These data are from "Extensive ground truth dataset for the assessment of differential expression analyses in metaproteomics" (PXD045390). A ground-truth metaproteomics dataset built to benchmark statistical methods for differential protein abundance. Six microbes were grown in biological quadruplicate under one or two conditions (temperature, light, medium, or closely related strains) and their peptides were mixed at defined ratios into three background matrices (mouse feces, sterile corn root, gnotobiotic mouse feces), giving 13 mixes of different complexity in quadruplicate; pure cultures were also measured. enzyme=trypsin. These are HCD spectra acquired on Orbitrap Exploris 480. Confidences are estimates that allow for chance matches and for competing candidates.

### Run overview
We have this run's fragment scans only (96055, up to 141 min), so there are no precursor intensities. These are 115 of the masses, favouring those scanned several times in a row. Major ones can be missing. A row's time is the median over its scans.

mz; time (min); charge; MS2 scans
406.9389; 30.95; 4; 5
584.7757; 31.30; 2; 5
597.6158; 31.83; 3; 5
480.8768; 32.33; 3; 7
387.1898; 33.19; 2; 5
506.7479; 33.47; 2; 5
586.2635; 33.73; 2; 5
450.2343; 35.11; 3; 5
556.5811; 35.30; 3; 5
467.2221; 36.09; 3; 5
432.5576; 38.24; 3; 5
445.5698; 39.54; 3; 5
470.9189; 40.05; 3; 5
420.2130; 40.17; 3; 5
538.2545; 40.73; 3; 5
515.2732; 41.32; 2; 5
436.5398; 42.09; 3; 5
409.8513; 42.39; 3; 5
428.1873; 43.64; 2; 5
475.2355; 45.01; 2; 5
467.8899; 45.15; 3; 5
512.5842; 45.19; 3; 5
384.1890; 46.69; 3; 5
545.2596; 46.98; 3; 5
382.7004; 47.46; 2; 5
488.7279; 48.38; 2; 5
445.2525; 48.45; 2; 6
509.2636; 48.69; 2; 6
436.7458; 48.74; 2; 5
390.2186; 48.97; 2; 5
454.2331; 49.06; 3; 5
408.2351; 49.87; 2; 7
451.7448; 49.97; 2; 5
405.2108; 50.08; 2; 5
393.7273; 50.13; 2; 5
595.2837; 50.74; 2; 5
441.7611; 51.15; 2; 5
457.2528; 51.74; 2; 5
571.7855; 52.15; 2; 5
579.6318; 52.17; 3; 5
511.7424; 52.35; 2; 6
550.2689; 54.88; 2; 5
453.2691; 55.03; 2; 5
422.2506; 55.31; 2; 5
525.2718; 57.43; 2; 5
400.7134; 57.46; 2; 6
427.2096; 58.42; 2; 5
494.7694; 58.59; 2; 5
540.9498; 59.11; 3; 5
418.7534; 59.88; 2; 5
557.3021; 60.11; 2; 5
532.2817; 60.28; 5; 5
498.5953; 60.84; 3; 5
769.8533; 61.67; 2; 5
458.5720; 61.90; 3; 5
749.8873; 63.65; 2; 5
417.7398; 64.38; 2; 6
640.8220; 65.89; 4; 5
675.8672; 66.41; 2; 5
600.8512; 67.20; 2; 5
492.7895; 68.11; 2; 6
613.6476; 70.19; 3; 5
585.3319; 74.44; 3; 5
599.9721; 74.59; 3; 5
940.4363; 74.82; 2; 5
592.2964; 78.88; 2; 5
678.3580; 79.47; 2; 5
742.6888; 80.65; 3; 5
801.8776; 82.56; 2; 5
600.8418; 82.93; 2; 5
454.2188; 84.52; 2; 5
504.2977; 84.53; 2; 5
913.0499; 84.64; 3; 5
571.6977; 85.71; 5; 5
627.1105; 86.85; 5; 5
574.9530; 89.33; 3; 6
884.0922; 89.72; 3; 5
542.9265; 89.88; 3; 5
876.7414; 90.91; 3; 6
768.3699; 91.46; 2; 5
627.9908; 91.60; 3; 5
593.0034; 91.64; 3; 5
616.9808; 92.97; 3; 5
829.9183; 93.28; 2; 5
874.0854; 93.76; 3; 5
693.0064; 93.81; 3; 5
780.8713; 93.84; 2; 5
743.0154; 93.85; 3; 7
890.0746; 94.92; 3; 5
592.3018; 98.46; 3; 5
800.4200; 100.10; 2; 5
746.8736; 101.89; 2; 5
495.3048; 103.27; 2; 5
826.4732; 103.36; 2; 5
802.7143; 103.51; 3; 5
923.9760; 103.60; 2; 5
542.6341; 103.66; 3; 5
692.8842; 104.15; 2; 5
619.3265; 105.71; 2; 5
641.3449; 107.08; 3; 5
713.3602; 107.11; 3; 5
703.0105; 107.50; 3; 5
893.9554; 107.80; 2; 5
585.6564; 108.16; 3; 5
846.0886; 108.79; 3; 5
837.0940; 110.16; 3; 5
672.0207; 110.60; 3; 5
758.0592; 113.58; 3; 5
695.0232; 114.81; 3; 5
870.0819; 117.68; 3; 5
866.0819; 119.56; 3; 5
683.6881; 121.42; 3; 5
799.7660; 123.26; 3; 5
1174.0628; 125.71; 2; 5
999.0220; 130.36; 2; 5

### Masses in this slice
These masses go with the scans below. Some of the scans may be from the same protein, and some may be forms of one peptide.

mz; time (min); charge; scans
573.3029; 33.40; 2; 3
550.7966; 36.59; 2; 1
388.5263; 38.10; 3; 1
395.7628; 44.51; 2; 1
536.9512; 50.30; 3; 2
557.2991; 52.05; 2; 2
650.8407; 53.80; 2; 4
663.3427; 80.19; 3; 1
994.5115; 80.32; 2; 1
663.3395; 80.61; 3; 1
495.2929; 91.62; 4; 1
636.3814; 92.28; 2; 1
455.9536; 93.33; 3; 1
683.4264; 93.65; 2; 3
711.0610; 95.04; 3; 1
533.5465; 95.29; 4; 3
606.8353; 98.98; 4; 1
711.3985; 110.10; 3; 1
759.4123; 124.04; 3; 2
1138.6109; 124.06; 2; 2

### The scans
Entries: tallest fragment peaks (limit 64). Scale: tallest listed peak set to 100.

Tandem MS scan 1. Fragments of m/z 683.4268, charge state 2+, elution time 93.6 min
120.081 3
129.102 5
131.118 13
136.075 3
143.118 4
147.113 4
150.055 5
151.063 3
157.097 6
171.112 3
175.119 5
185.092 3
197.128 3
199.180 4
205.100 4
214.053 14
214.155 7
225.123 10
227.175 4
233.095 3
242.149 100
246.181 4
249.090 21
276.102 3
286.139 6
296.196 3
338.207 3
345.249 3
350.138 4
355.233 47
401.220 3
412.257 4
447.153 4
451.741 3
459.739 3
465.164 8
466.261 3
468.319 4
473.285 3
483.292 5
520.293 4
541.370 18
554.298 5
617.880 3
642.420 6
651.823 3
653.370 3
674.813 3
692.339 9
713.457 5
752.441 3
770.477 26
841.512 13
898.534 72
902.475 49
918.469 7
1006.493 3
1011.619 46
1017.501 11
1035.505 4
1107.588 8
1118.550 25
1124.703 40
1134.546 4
Candidate sequences: {"IQILGAGATPVVVK": "99%"}
Explained peaks:
y1-H2O	129.102
int(LG-CO)	143.118
y1	147.113
int(LG)	171.112
int(PV)	197.128
int(IL-CO)	199.180
a2	214.155
b2-NH3	225.123
int(IL)	227.175
b2	242.149
y2	246.181
int(PVV)	296.196
b3-NH3	338.207
y3	345.249
b3	355.233
y9-H2O++	412.257
b4	468.319
y5	541.370
y13-H2O++	617.880
y6	642.420
y7	713.457
y8	770.477
y9	841.512
y10	898.534
y11	1011.619
y12	1124.703
Another precursor seems to contribute: TM[Oxidation]TDPLGDMLTR (2+), giving y1 175.119, b2 249.090, b3 350.138, b4 465.164, y4 520.293, y6 692.339, y8 902.475, y9 1017.501, y10 1118.550

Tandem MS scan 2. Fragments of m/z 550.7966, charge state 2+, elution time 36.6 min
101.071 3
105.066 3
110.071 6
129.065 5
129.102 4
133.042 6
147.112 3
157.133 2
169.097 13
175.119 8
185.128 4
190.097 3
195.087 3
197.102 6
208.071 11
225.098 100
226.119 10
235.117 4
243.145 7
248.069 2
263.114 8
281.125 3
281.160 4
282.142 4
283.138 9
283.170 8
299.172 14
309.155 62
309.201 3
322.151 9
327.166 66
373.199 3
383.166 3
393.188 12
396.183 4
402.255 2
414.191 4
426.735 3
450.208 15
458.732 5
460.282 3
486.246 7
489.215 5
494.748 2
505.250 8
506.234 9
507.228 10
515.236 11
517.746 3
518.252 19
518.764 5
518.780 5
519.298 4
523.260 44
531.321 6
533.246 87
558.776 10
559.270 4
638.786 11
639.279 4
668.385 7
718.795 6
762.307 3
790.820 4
Candidate sequences: {"LATM[Oxidation]HAATIR": "60%"}
Explained peaks:
imm. H	110.071
a2	157.133
y1	175.119
b2	185.128
y8-CH4SO++	426.735
y8++	458.732
y4	460.282
y5	531.321
y6	668.385

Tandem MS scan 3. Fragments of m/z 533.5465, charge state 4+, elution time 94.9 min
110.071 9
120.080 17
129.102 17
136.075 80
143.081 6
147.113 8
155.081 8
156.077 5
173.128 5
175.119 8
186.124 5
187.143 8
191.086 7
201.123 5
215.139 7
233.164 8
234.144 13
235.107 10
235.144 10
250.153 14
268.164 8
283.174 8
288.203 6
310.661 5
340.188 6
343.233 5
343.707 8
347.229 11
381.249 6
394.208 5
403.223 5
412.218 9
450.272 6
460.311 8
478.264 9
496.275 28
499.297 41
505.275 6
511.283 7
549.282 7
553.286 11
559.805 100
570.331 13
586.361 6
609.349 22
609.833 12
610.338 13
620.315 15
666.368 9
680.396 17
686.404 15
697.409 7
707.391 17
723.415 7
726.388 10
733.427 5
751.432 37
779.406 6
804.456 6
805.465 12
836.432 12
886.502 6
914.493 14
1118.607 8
Candidate sequences: {"PGILDIAAYVPGKEHAPGVAR": "99%"}
Explained peaks:
imm. H	110.071
imm. Y	136.075
int(AA)	143.081
b2	155.081
y1	175.119
int(GK)	186.124
int(AY)	235.107
y5++	250.153
b3	268.164
int(PGK)	283.174
b4	381.249
int(PGKE)	412.218
b5-H2O	478.264
b5	496.275
y5	499.297
y10++	511.283
y11++	559.805
y6	570.331
int(PGKEHA)	620.315
b7	680.396
y7	707.391
y14++	726.388
b8-H2O	733.427
b8	751.432
y8	836.432
a9	886.502
b9	914.493
y11	1118.607

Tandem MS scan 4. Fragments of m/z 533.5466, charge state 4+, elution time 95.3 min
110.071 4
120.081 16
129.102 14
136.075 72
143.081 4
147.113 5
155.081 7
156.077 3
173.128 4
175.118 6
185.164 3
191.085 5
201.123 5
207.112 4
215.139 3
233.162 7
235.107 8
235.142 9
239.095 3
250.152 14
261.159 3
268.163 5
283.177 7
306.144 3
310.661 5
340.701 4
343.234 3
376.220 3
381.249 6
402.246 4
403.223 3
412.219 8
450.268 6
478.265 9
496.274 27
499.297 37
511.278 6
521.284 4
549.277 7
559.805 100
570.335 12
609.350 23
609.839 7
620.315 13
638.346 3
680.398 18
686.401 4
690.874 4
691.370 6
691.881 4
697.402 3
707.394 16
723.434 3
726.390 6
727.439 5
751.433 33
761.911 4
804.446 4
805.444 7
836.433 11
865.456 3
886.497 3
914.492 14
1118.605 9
Same precursor as scan 3 and at about the same time. Recurring here: scan 3's y5++, y6, y7, y8, y10++, y11, y11++ and y14++.
Candidate sequences: {"PGILDIAAYVPGKEHAPGVAR": "99%"}
Explained peaks:
imm. H	110.071
imm. Y	136.075
int(AA)	143.081
b2	155.081
y1	175.118
int(AY-CO)	207.112
int(AY)	235.107
y5++	250.152
b3	268.163
int(PGK)	283.177
int(AAY)	306.144
b4	381.249
y4	402.246
int(PGKE)	412.219
b5-H2O	478.265
b5	496.274
y5	499.297
y10++	511.278
b15+++	521.284
int(PGKEH)	549.277
y11++	559.805
y6	570.335
b6	609.350
int(PGKEHA)	620.315
b7	680.398
y13++	690.874
y13++ M+1	691.370
y7	707.394
a8	723.434
y14++	726.390
b8	751.433
y15++	761.911
y8	836.433
b17++	865.456
a9	886.497
b9	914.492
y11	1118.605

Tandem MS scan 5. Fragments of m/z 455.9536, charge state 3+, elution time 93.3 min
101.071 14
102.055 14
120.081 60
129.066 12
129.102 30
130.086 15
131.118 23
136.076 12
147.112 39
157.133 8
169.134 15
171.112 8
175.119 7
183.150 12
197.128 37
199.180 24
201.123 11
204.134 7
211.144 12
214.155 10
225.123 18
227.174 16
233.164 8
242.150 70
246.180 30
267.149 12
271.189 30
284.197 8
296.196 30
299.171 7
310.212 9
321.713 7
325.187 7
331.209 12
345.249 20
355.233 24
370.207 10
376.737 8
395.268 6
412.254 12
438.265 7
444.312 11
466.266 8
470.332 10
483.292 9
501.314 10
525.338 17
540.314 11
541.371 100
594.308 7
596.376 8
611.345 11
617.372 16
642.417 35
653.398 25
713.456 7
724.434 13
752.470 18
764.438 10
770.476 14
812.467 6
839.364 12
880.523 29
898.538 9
Same neutral mass as scan 1, in a different charge state and at about the same time. The peaks in common include scan 1's y1, y2, y3, y5, y6, y7, y8 and y10.
Candidate sequences: {"IQILGAGATPVVVK": "99%"}
Explained peaks:
imm. Q	101.071
int(GA)	129.066
y1-H2O	129.102
y1-NH3	130.086
y1	147.112
int(PV-CO)	169.134
int(LG)	171.112
int(PV)	197.128
int(IL-CO)	199.180
a2	214.155
b2-NH3	225.123
int(IL)	227.174
b2	242.150
y2	246.180
y5++	271.189
int(ILG)	284.197
int(PVV)	296.196
int(LGAG)	299.171
y6++	321.713
y3	345.249
b3	355.233
y8-H2O++	376.737
y9-H2O++	412.254
b5	525.338
y5	541.371
b6	596.376
y6	642.417
b7	653.398
y7	713.456
b8	724.434
y8-H2O	752.470
y8	770.476
y10-H2O	880.523
y10	898.538

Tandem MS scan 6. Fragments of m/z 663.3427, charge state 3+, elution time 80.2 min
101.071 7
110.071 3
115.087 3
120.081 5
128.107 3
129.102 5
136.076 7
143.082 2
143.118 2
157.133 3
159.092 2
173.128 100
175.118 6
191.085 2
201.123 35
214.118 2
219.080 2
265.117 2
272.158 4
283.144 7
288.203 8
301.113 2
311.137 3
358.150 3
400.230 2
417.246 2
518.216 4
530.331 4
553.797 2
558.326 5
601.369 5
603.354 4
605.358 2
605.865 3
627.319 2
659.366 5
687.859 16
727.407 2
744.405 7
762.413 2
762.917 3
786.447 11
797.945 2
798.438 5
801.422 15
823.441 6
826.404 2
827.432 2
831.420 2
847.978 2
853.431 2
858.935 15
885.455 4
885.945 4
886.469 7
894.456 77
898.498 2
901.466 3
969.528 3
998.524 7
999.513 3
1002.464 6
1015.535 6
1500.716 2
Candidate sequences: {"TVADNLGRYPDGQAIELR": "99%"}
Explained peaks:
imm. Q	101.071
imm. Y	136.076
a2	173.128
y1	175.118
b2	201.123
b3	272.158
y2	288.203
int(ADN)	301.113
y3	417.246
y4	530.331
y5	601.369
y12++	687.859
y13++	744.405
y7	786.447
y14++	801.422
b8	827.432
y15++	858.935
y16-H2O++	885.455
y16-NH3++	885.945
y16++	894.456
y8	901.466
y9	998.524

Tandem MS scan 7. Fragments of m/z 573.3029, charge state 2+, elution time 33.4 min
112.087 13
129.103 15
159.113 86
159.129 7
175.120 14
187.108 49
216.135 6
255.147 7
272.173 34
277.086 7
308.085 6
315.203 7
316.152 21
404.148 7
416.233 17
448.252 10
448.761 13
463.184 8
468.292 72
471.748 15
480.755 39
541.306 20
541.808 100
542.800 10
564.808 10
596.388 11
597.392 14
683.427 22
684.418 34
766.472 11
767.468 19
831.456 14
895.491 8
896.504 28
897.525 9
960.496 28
Candidate sequences: {"SVEM[Oxidation]SKPVPR": "99%"}
Explained peaks:
imm. R-NH3	112.087
a2	159.113
y1	175.120
b2	187.108
int(SK)	216.135
y2-NH3	255.147
y2	272.173
int(EM[Oxidation])	277.086
b3	316.152
b4	463.184
y4	468.292
y8-NH3++	471.748
prec-CH4SO++	541.306
y5	596.388
y6	683.427

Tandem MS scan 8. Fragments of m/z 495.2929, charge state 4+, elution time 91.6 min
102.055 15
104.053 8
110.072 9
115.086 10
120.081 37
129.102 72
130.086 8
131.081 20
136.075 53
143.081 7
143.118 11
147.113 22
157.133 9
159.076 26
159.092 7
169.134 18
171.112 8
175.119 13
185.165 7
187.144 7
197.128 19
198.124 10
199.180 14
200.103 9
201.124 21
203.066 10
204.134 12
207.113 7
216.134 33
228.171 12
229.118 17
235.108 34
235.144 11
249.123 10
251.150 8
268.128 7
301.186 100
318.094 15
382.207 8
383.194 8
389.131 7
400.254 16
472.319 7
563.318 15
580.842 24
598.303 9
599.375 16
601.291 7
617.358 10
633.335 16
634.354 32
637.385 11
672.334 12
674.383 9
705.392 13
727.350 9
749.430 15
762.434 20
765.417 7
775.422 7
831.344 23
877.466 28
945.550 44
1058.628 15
Candidate sequences: {"SKPVPRPGILDIAAYVPGK": "99%"}
Explained peaks:
y1-H2O	129.102
y1-NH3	130.086
imm. Y	136.075
y1	147.113
b2-H2O	198.124
y2	204.134
b2	216.134
y3	301.186
y4	400.254
y5	563.318
b11++	580.842
y6	634.354
b12++	637.385
y7	705.392

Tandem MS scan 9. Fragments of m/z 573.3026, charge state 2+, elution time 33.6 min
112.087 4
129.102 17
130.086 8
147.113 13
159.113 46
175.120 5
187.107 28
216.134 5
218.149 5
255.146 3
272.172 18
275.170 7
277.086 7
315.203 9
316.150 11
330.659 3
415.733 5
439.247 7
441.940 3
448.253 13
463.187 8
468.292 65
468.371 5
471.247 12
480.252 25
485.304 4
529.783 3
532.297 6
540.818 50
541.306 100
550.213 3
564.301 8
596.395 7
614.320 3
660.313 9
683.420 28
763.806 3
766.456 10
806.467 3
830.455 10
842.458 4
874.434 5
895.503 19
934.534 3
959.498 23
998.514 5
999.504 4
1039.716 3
Same precursor as scan 7 and at about the same time. Shared peaks include scan 7's b2, b3, b4, y1, y2, y4 and y6.
Candidate sequences: {"SVEM[Oxidation]SKPVPR": "99%"}
Explained peaks:
imm. R-NH3	112.087
a2	159.113
y1	175.120
b2	187.107
int(SK)	216.134
y2-NH3	255.146
y2	272.172
int(EM[Oxidation])	277.086
b3	316.150
b6-H2O++	330.659
y7++	415.733
y8-CH4SO++	448.253
b4	463.187
y4	468.292
y8-H2O++	471.247
y8++	480.252
y9++	529.783
prec-CH4SO++	541.306
b5	550.213
prec-H2O++	564.301
y6	683.420
y7-CH4SO	766.456
y7	830.455
b8	874.434
y8-CH4SO	895.503
y8	959.498

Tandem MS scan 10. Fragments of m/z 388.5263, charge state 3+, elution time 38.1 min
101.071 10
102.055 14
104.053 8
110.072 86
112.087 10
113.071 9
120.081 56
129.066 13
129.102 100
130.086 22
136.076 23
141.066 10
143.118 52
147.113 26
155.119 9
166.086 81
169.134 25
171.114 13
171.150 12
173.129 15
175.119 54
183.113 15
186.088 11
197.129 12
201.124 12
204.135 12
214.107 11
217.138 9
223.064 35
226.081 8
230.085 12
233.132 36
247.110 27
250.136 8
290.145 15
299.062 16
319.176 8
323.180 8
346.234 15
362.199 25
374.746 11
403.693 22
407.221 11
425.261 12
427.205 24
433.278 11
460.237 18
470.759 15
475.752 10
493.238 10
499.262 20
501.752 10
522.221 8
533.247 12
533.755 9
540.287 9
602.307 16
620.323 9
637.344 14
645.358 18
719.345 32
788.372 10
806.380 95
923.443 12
Candidate sequences: unknown

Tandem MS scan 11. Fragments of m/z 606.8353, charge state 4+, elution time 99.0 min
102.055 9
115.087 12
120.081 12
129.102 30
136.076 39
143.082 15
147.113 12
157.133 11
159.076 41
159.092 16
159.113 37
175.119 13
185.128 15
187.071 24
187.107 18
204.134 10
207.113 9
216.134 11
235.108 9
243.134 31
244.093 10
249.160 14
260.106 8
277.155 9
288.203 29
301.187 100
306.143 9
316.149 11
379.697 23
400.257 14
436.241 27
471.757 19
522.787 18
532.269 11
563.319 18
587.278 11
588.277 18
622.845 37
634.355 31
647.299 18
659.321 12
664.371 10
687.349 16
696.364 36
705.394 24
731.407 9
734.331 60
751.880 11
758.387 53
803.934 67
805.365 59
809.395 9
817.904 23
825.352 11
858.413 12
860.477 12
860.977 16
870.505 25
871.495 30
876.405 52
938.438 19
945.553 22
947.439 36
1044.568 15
Compared with scan 8, the neutral mass is about 446.17 Da heavier. The peaks in common include scan 8's y1, y2, y3, y4, y5, y6 and y7. Moved by the same mass, divided by the ion's charge: that scan's b11++ to 803.934 (b15++ here), b12++ to 860.477 (b16++ here).
Candidate sequences: {"SVEMSKPVPRPGILDIAAYVPGK": "90%"}
Explained peaks:
imm. E	102.055
y1-H2O	129.102
imm. Y	136.076
y1	147.113
a2	159.113
b2	187.107
y2	204.134
y3	301.187
int(AAY)	306.143
b3	316.149
y4	400.257
y5	563.319
y6	634.355
y7	705.394
b15++	803.934
b16++	860.477
b16++ M+1	860.977
Another precursor seems to contribute: VC[Carbamidomethyl]SQLVALAAASDEDIR (3+), giving y1 175.119, b2 260.106, y2 288.203, y4 532.269, b5 588.277, y5 647.299, b6 687.349, y6 734.331, b7 758.387, y7 805.365, y8 876.405, y9 947.439

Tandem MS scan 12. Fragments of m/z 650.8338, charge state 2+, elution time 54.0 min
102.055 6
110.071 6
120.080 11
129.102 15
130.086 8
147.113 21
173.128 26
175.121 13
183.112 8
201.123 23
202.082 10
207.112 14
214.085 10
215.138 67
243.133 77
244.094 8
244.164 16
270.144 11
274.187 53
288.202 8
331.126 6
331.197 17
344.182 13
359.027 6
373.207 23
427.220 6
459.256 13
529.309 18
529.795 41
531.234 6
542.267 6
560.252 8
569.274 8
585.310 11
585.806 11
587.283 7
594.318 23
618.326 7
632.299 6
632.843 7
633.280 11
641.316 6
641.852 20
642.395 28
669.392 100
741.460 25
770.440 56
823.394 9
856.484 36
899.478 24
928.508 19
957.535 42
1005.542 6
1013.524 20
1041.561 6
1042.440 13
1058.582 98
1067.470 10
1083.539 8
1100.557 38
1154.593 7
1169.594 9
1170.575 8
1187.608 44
Candidate sequences: {"LSSNETPLGASPK": "90%"}
Explained peaks:
imm. E	102.055
y1-H2O	129.102
y1-NH3	130.086
y1	147.113
a2	173.128
b2-H2O	183.112
b2	201.123
y2	244.164
b3-H2O	270.144
int(SNE)	331.126
y3	331.197
y5	459.256
y11-NH3++	542.267
y7	669.392
y8	770.440
y9	899.478
y10	1013.524
y11-NH3	1083.539
y11	1100.557
Another precursor seems to contribute: IETTDVLRPEK (2+), giving b2 243.133, b3 344.182, y3 373.207, y4 529.309, b5 560.252, y5 642.395, y6 741.460, y7 856.484, b8 928.508, y8 957.535, y9 1058.582

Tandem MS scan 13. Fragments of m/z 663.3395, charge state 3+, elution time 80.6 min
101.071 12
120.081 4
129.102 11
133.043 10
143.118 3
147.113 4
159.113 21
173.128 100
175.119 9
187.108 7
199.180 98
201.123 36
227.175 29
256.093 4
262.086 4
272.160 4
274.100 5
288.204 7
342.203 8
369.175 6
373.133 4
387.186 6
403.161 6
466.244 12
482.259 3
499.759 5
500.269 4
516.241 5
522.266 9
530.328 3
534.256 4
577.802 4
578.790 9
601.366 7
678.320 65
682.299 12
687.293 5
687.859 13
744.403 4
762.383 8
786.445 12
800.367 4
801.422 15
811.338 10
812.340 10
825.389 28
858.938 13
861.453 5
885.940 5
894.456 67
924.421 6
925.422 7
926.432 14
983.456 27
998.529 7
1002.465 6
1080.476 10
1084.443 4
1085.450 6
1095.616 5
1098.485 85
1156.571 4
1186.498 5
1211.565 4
Same precursor as scan 6 and at about the same time. Shared peaks include scan 6's y5, y7, y9, y12++, y13++, y14++, y15++ and y16++.
Candidate sequences: {"TVADNLGRYPDGQAIELR": "90%"}
Explained peaks:
imm. Q	101.071
a2	173.128
y1	175.119
b2	201.123
b3	272.160
y2	288.204
b4-H2O	369.175
b4	387.186
y4	530.328
y5	601.366
y12++	687.859
y13++	744.403
y7	786.445
y14++	801.422
y15++	858.938
y16-NH3++	885.940
y16++	894.456
y9	998.529
Another precursor seems to contribute: LIDGTFPDYQR (2+), giving b2 227.175, b3 342.203, y3 466.244, b5 500.269, y5 678.320, y6 825.389, y7 926.432, y8 983.456, y9 1098.485, y10 1211.565

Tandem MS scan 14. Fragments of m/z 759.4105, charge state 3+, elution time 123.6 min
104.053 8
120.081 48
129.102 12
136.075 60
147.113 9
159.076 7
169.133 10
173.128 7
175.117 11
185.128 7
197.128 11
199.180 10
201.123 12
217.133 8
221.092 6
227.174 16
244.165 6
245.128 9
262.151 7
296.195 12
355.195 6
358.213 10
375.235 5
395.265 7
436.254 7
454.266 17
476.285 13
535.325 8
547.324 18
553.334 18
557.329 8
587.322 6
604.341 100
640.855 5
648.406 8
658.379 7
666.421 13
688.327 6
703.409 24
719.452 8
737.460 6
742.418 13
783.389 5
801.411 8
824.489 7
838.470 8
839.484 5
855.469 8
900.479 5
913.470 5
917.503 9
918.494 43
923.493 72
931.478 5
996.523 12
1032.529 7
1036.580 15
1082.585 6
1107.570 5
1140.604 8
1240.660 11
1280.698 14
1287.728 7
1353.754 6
Candidate sequences: {"GTPVVVLASGDPFLYGVGATLSR": "99%"}
Explained peaks:
imm. F	120.081
imm. Y	136.075
b2	159.076
int(PV-CO)	169.133
int(LS-CO)	173.128
y1	175.117
int(LA)	185.128
int(PV)	197.128
int(LS)	201.123
int(YG)	221.092
y2-NH3	245.128
y2	262.151
int(PVV)	296.195
b4	355.195
y3-NH3	358.213
y3	375.235
int(PVVV)	395.265
b5-H2O	436.254
b5	454.266
y4	476.285
b6-H2O	535.325
y5	547.324
b6	553.334
y6-NH3	587.322
y6	604.341
y12++	640.855
b7-H2O	648.406
b7	666.421
y7	703.409
b8-H2O	719.452
b8	737.460
y8-H2O	742.418
b9	824.489
y9	923.493
b11	996.523
y10	1036.580
b13	1240.660
y12	1280.698
b14	1353.754
Another precursor seems to contribute: LLMPLESEINFAPYTPAELK (3+), giving y1 147.113, b2 227.174, y5 557.329, y6 658.379, b8 913.470, y8 918.494, b10 1140.604

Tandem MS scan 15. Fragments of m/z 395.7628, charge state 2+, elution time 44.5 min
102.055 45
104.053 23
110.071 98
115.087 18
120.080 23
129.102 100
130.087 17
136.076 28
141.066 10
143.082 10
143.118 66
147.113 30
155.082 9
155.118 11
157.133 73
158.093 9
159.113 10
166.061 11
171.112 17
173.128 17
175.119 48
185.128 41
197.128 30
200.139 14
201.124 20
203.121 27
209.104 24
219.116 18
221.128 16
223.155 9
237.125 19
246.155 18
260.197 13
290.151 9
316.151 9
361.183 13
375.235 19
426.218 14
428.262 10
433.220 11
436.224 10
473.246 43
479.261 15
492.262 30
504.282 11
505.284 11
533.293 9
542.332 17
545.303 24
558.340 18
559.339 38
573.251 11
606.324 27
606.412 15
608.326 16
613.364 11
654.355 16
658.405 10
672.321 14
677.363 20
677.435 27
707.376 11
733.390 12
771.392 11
Candidate sequences: {"LAKFALK": "25%"}
Explained peaks:
imm. F	120.080
y1-H2O	129.102
y1-NH3	130.087
y1	147.113
a2	157.133
b2	185.128
y2	260.197
y6	677.435

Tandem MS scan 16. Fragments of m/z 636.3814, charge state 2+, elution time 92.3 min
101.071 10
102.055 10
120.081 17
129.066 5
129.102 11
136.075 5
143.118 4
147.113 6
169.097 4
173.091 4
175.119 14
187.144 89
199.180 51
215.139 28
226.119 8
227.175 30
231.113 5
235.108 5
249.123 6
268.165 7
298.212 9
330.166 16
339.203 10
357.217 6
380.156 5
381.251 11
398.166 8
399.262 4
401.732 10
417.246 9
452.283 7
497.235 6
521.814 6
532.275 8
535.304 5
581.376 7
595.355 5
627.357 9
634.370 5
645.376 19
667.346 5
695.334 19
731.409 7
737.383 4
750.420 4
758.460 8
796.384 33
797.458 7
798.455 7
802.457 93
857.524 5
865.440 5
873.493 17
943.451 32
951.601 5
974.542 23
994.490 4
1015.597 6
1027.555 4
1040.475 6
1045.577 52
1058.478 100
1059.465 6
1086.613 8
Candidate sequences: {"LIATAPAVFGGVR": "90%"}
Explained peaks:
imm. F	120.081
y1	175.119
a2	199.180
b2	227.175
int(PAV)	268.165
b3	298.212
int(APAV)	339.203
b4-H2O	381.251
b4	399.262
y8++	401.732
b5-H2O	452.283
y5	535.304
y6	634.370
y8	802.457
y9	873.493
y10	974.542
y11	1045.577
Another precursor seems to contribute: TLDFTYDIER (2+), giving b2 215.139, b3 330.166, y3 417.246, y4 532.275, y5 695.334, y6 796.384, y7 943.451, y8 1058.478

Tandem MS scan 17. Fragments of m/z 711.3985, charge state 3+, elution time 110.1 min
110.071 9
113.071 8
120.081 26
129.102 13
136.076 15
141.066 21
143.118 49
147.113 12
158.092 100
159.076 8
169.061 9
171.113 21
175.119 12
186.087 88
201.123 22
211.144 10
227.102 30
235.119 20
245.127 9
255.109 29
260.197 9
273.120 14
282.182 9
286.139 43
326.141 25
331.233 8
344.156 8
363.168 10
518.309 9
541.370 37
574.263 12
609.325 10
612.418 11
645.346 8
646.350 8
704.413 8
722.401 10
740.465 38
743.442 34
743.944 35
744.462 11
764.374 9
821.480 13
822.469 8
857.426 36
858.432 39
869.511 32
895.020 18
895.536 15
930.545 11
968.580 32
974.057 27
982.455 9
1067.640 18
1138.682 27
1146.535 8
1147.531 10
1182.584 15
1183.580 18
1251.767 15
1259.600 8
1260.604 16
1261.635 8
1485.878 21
Candidate sequences: {"NASAFGVPHLAVVEGAAPLALK": "99%"}
Explained peaks:
imm. H	110.071
imm. F	120.081
y1-H2O	129.102
int(AS-H2O)	141.066
y1	147.113
a2	158.092
int(AS)	159.076
b2-NH3	169.061
b2	186.087
int(PL)	211.144
int(PH)	235.119
a3	245.127
b3-H2O	255.109
y2	260.197
b3	273.120
int(APL)	282.182
b4-H2O	326.141
y3	331.233
b4	344.156
int(SAFG)	363.168
int(PHLAV)	518.309
y5	541.370
y8	740.465
y15++	743.442
y15++ M+1	743.944
y17++	821.480
y9	869.511
y18++	895.020
y19++	930.545
y10	968.580
y20++	974.057
y11	1067.640
y12	1138.682
y13	1251.767
y15	1485.878
Another precursor seems to contribute: GIDIPAVSHVYNYDLPEVPDAYVHR (4+), giving b2 171.113, y1 175.119, b3 286.139, y5 645.346, y7 857.426, y10 1182.584

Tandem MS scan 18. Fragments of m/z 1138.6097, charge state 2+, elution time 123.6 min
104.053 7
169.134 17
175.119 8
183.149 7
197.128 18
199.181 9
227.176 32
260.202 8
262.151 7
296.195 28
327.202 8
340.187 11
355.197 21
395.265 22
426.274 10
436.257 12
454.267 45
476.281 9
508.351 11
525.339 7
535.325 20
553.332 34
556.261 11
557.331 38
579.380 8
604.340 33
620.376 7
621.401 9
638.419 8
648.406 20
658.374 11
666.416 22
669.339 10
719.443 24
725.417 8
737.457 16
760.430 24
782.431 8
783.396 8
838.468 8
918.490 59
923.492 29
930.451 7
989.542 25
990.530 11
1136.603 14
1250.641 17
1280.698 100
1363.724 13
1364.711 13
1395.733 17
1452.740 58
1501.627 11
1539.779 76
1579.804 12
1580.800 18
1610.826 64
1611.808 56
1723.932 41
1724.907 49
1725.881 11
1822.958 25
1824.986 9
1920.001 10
The same neutral mass as scan 14, at another charge and at about the same time. Shared peaks include scan 14's b7, b8, y1, y2, y4, y6, y9 and y12.
Candidate sequences: {"GTPVVVLASGDPFLYGVGATLSR": "90%"}
Explained peaks:
int(PV-CO)	169.134
y1	175.119
int(PV)	197.128
y2	262.151
int(PVV)	296.195
a4	327.202
b4	355.197
int(PVVV)	395.265
a5	426.274
b5-H2O	436.257
b5	454.267
y4	476.281
int(PVVVL)	508.351
a6	525.339
b6-H2O	535.325
b6	553.332
y6	604.340
a7	638.419
b7-H2O	648.406
b7	666.416
b8-H2O	719.443
b8	737.457
y8	760.430
y9	923.492
y12	1280.698
y13	1395.733
y14	1452.740
y15	1539.779
y16	1610.826
y18	1822.958
Another precursor seems to contribute: LLMPLESEINFAPYTPAELK (2+), giving b2 227.176, y5 557.331, y6 658.374, y8 918.490, y10 1136.603, y11 1250.641, y12 1363.724, y14 1579.804

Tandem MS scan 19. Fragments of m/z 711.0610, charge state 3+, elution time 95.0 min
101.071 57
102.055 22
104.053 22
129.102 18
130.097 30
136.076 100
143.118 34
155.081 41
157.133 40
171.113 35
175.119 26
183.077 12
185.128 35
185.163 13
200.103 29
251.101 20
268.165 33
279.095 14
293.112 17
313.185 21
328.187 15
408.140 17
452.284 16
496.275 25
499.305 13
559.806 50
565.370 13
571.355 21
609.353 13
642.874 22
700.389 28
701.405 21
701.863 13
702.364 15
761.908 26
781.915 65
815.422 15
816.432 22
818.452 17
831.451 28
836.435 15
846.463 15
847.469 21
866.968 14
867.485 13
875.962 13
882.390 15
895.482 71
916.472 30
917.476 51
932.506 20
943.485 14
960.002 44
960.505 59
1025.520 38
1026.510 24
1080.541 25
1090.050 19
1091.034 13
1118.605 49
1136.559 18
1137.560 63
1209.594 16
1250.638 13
Same neutral mass as scan 4, at another charge and at about the same time. Shared peaks include scan 4's b2, b3, b5, y1, y8, y11, y11++ and y15++.
Candidate sequences: {"PGILDIAAYVPGKEHAPGVAR": "90%"}
Explained peaks:
imm. E	102.055
imm. Y	136.076
b2	155.081
y1	175.119
b3	268.165
b5	496.275
y11++	559.806
y15++	761.908
y16++	818.452
y8	836.435
y17++	875.962
y18++	932.506
y11	1118.605

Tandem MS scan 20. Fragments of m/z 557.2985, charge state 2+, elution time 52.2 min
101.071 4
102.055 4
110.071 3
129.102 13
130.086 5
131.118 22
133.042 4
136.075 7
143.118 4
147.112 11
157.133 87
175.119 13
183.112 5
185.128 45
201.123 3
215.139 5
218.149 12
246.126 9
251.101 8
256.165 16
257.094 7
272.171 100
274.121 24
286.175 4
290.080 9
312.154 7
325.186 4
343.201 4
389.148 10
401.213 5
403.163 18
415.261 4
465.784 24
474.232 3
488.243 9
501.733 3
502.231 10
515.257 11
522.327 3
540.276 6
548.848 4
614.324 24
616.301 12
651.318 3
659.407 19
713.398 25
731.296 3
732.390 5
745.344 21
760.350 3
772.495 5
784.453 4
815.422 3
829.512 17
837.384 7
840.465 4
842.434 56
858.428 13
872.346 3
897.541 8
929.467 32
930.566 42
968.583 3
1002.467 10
Candidate sequences: {"AIALEQSPER": "70%", "AIAIEQSPER": "25%"}
Explained peaks (first sequence):
imm. Q	101.071
imm. E	102.055
a2	157.133
y1	175.119
b2	185.128
b3	256.165
y3	401.213
y4	488.243
y5	616.301
y6	745.344
y7	858.428
y8	929.467
Another precursor seems to contribute: LC[Carbamidomethyl]EVVQDPR (2+), giving y2 272.171, b2 274.121, b3 403.163, b4 502.231, y4 515.257, y5 614.324, y7 842.434, y8 1002.467

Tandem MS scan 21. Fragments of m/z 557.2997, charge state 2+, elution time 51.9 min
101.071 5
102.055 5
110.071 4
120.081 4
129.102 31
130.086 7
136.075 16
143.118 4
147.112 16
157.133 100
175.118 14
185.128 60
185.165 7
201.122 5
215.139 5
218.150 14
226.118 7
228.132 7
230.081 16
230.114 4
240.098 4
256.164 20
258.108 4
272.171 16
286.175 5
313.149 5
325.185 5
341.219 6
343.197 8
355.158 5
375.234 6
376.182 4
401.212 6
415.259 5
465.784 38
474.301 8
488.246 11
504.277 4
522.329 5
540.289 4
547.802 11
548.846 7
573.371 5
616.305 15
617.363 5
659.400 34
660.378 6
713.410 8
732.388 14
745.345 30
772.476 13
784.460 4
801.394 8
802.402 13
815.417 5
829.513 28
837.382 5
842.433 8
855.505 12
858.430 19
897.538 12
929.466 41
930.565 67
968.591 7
Candidate sequences: {"AIALEQSPER": "70%", "AIAIEQSPER": "25%"}
Explained peaks (first sequence):
imm. Q	101.071
imm. E	102.055
a2	157.133
y1	175.118
b2	185.128
b3	256.164
int(QSP)	313.149
y3	401.212
y4	488.246
y5	616.305
y6	745.345
y7	858.430
y8	929.466

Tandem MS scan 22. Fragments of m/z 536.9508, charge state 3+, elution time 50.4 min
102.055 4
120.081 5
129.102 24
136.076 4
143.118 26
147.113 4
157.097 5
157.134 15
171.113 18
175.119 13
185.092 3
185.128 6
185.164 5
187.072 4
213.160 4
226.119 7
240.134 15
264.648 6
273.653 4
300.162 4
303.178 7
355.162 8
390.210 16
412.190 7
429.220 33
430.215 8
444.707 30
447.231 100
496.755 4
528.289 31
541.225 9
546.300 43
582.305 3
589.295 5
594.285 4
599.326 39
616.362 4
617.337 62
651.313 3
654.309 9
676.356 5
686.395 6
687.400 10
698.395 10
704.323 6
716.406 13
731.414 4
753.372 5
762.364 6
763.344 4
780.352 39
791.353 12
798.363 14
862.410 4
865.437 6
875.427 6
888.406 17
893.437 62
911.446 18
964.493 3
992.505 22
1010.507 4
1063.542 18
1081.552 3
Candidate sequences: {"EKPQEGEIVAAGPGAR": "65%", "EKPQEGEVIAAGPGAR": "5%"}
Explained peaks (first sequence):
a1	102.055
y1	175.119
int(AGP)	226.119
b2-H2O	240.134
y6++	264.648
y3	303.178
int(PQE)	355.162
b9-H2O++	496.755
y6	528.289
int(PQEGE)	541.225
y7-NH3	582.305
b5-H2O	594.285
y7	599.326
b6-H2O	651.313
int(PQEGEI)	654.309
y14++	676.356
y8	698.395
b7-H2O	780.352
b7	798.363
b8-H2O	893.437
b8	911.446
b9-H2O	992.505
b9	1010.507
b10-H2O	1063.542
b10	1081.552

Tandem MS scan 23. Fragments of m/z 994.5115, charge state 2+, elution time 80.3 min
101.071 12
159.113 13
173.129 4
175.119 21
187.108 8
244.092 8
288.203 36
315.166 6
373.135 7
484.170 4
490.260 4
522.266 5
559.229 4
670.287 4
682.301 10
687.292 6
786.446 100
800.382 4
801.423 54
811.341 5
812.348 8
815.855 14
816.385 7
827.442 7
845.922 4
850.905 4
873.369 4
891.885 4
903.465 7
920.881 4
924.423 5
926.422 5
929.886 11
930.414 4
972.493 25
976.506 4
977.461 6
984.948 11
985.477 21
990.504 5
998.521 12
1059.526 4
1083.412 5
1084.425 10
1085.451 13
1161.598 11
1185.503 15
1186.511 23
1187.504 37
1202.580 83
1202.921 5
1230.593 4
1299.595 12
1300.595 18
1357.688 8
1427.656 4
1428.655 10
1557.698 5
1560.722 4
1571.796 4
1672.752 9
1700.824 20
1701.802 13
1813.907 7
The same neutral mass as scan 6, in a different charge state and at about the same time. Recurring here: scan 6's b8, y1, y2, y7, y9 and y14++.
Candidate sequences: {"TVADNLGRYPDGQAIELR": "90%"}
Explained peaks:
imm. Q	101.071
a2	173.129
y1	175.119
y2	288.203
y7	786.446
y14++	801.423
b8	827.442
b9-H2O	972.493
b9	990.504
y9	998.521
y10	1161.598
b11	1202.580
y12-NH3	1357.688
b16	1700.824
b17	1813.907
Another precursor seems to contribute: SVQDEQITC[Carbamidomethyl]LEC[Carbamidomethyl]GGNFK (2+), giving b2 187.108, b3 315.166, y5 522.266, y6 682.301, b6 687.292, b7 800.382, y7 811.341, y8 924.423, y10 1185.503

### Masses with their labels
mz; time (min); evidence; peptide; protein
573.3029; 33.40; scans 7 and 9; SVEM[Oxidation]SKPVPR; hisC
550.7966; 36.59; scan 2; LATM[Oxidation]HAATIR (uncertain); YgjP-like metallopeptidase domain-containing protein (Q1MND8), if the peptide is right
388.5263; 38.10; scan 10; unknown; -
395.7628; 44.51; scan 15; LAKFALK (only a guess); -
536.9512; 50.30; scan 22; EKPQEGEIVAAGPGAR (uncertain); -
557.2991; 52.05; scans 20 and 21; AIALEQSPER (I or L uncertain); cobL
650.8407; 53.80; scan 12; LSSNETPLGASPK; hisC
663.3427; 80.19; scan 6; TVADNLGRYPDGQAIELR; hisC
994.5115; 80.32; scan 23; TVADNLGRYPDGQAIELR; hisC
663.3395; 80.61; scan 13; TVADNLGRYPDGQAIELR; hisC
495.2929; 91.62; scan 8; SKPVPRPGILDIAAYVPGK; hisC
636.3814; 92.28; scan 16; LIATAPAVFGGVR; cobL
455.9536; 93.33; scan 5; IQILGAGATPVVVK; hisC
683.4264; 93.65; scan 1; IQILGAGATPVVVK; hisC
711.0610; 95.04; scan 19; PGILDIAAYVPGKEHAPGVAR; hisC
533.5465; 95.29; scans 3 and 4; PGILDIAAYVPGKEHAPGVAR; hisC
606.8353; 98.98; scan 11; SVEMSKPVPRPGILDIAAYVPGK; hisC
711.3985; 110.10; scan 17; NASAFGVPHLAVVEGAAPLALK; cobL
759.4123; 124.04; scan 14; GTPVVVLASGDPFLYGVGATLSR; cobL
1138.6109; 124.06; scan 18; GTPVVVLASGDPFLYGVGATLSR; cobL

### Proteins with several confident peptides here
- Scans 1, 3, 4, 5, 6, 7, 8, 9, 11, 12, 13, 19 and 23: 7 peptides of Histidinol-phosphate aminotransferase (hisC, A0A8G2IW51, Rhizobium leguminosarum). These scans cover residues 2-32, 36-48, 55-72 and 122-135 of its 369 residues.
- Scans 14, 16, 17, 18, 20 and 21: 4 peptides of Precorrin-6y c(5,15)-methyltransferase [decarboxylating] (Precorrin-6 methyltransferase) (Precorrin-6y methylase) (cobL, Q1M5A9, Rhizobium johnstonii). These scans cover residues 33-45, 77-99, 285-294 and 301-322 of its 410 residues.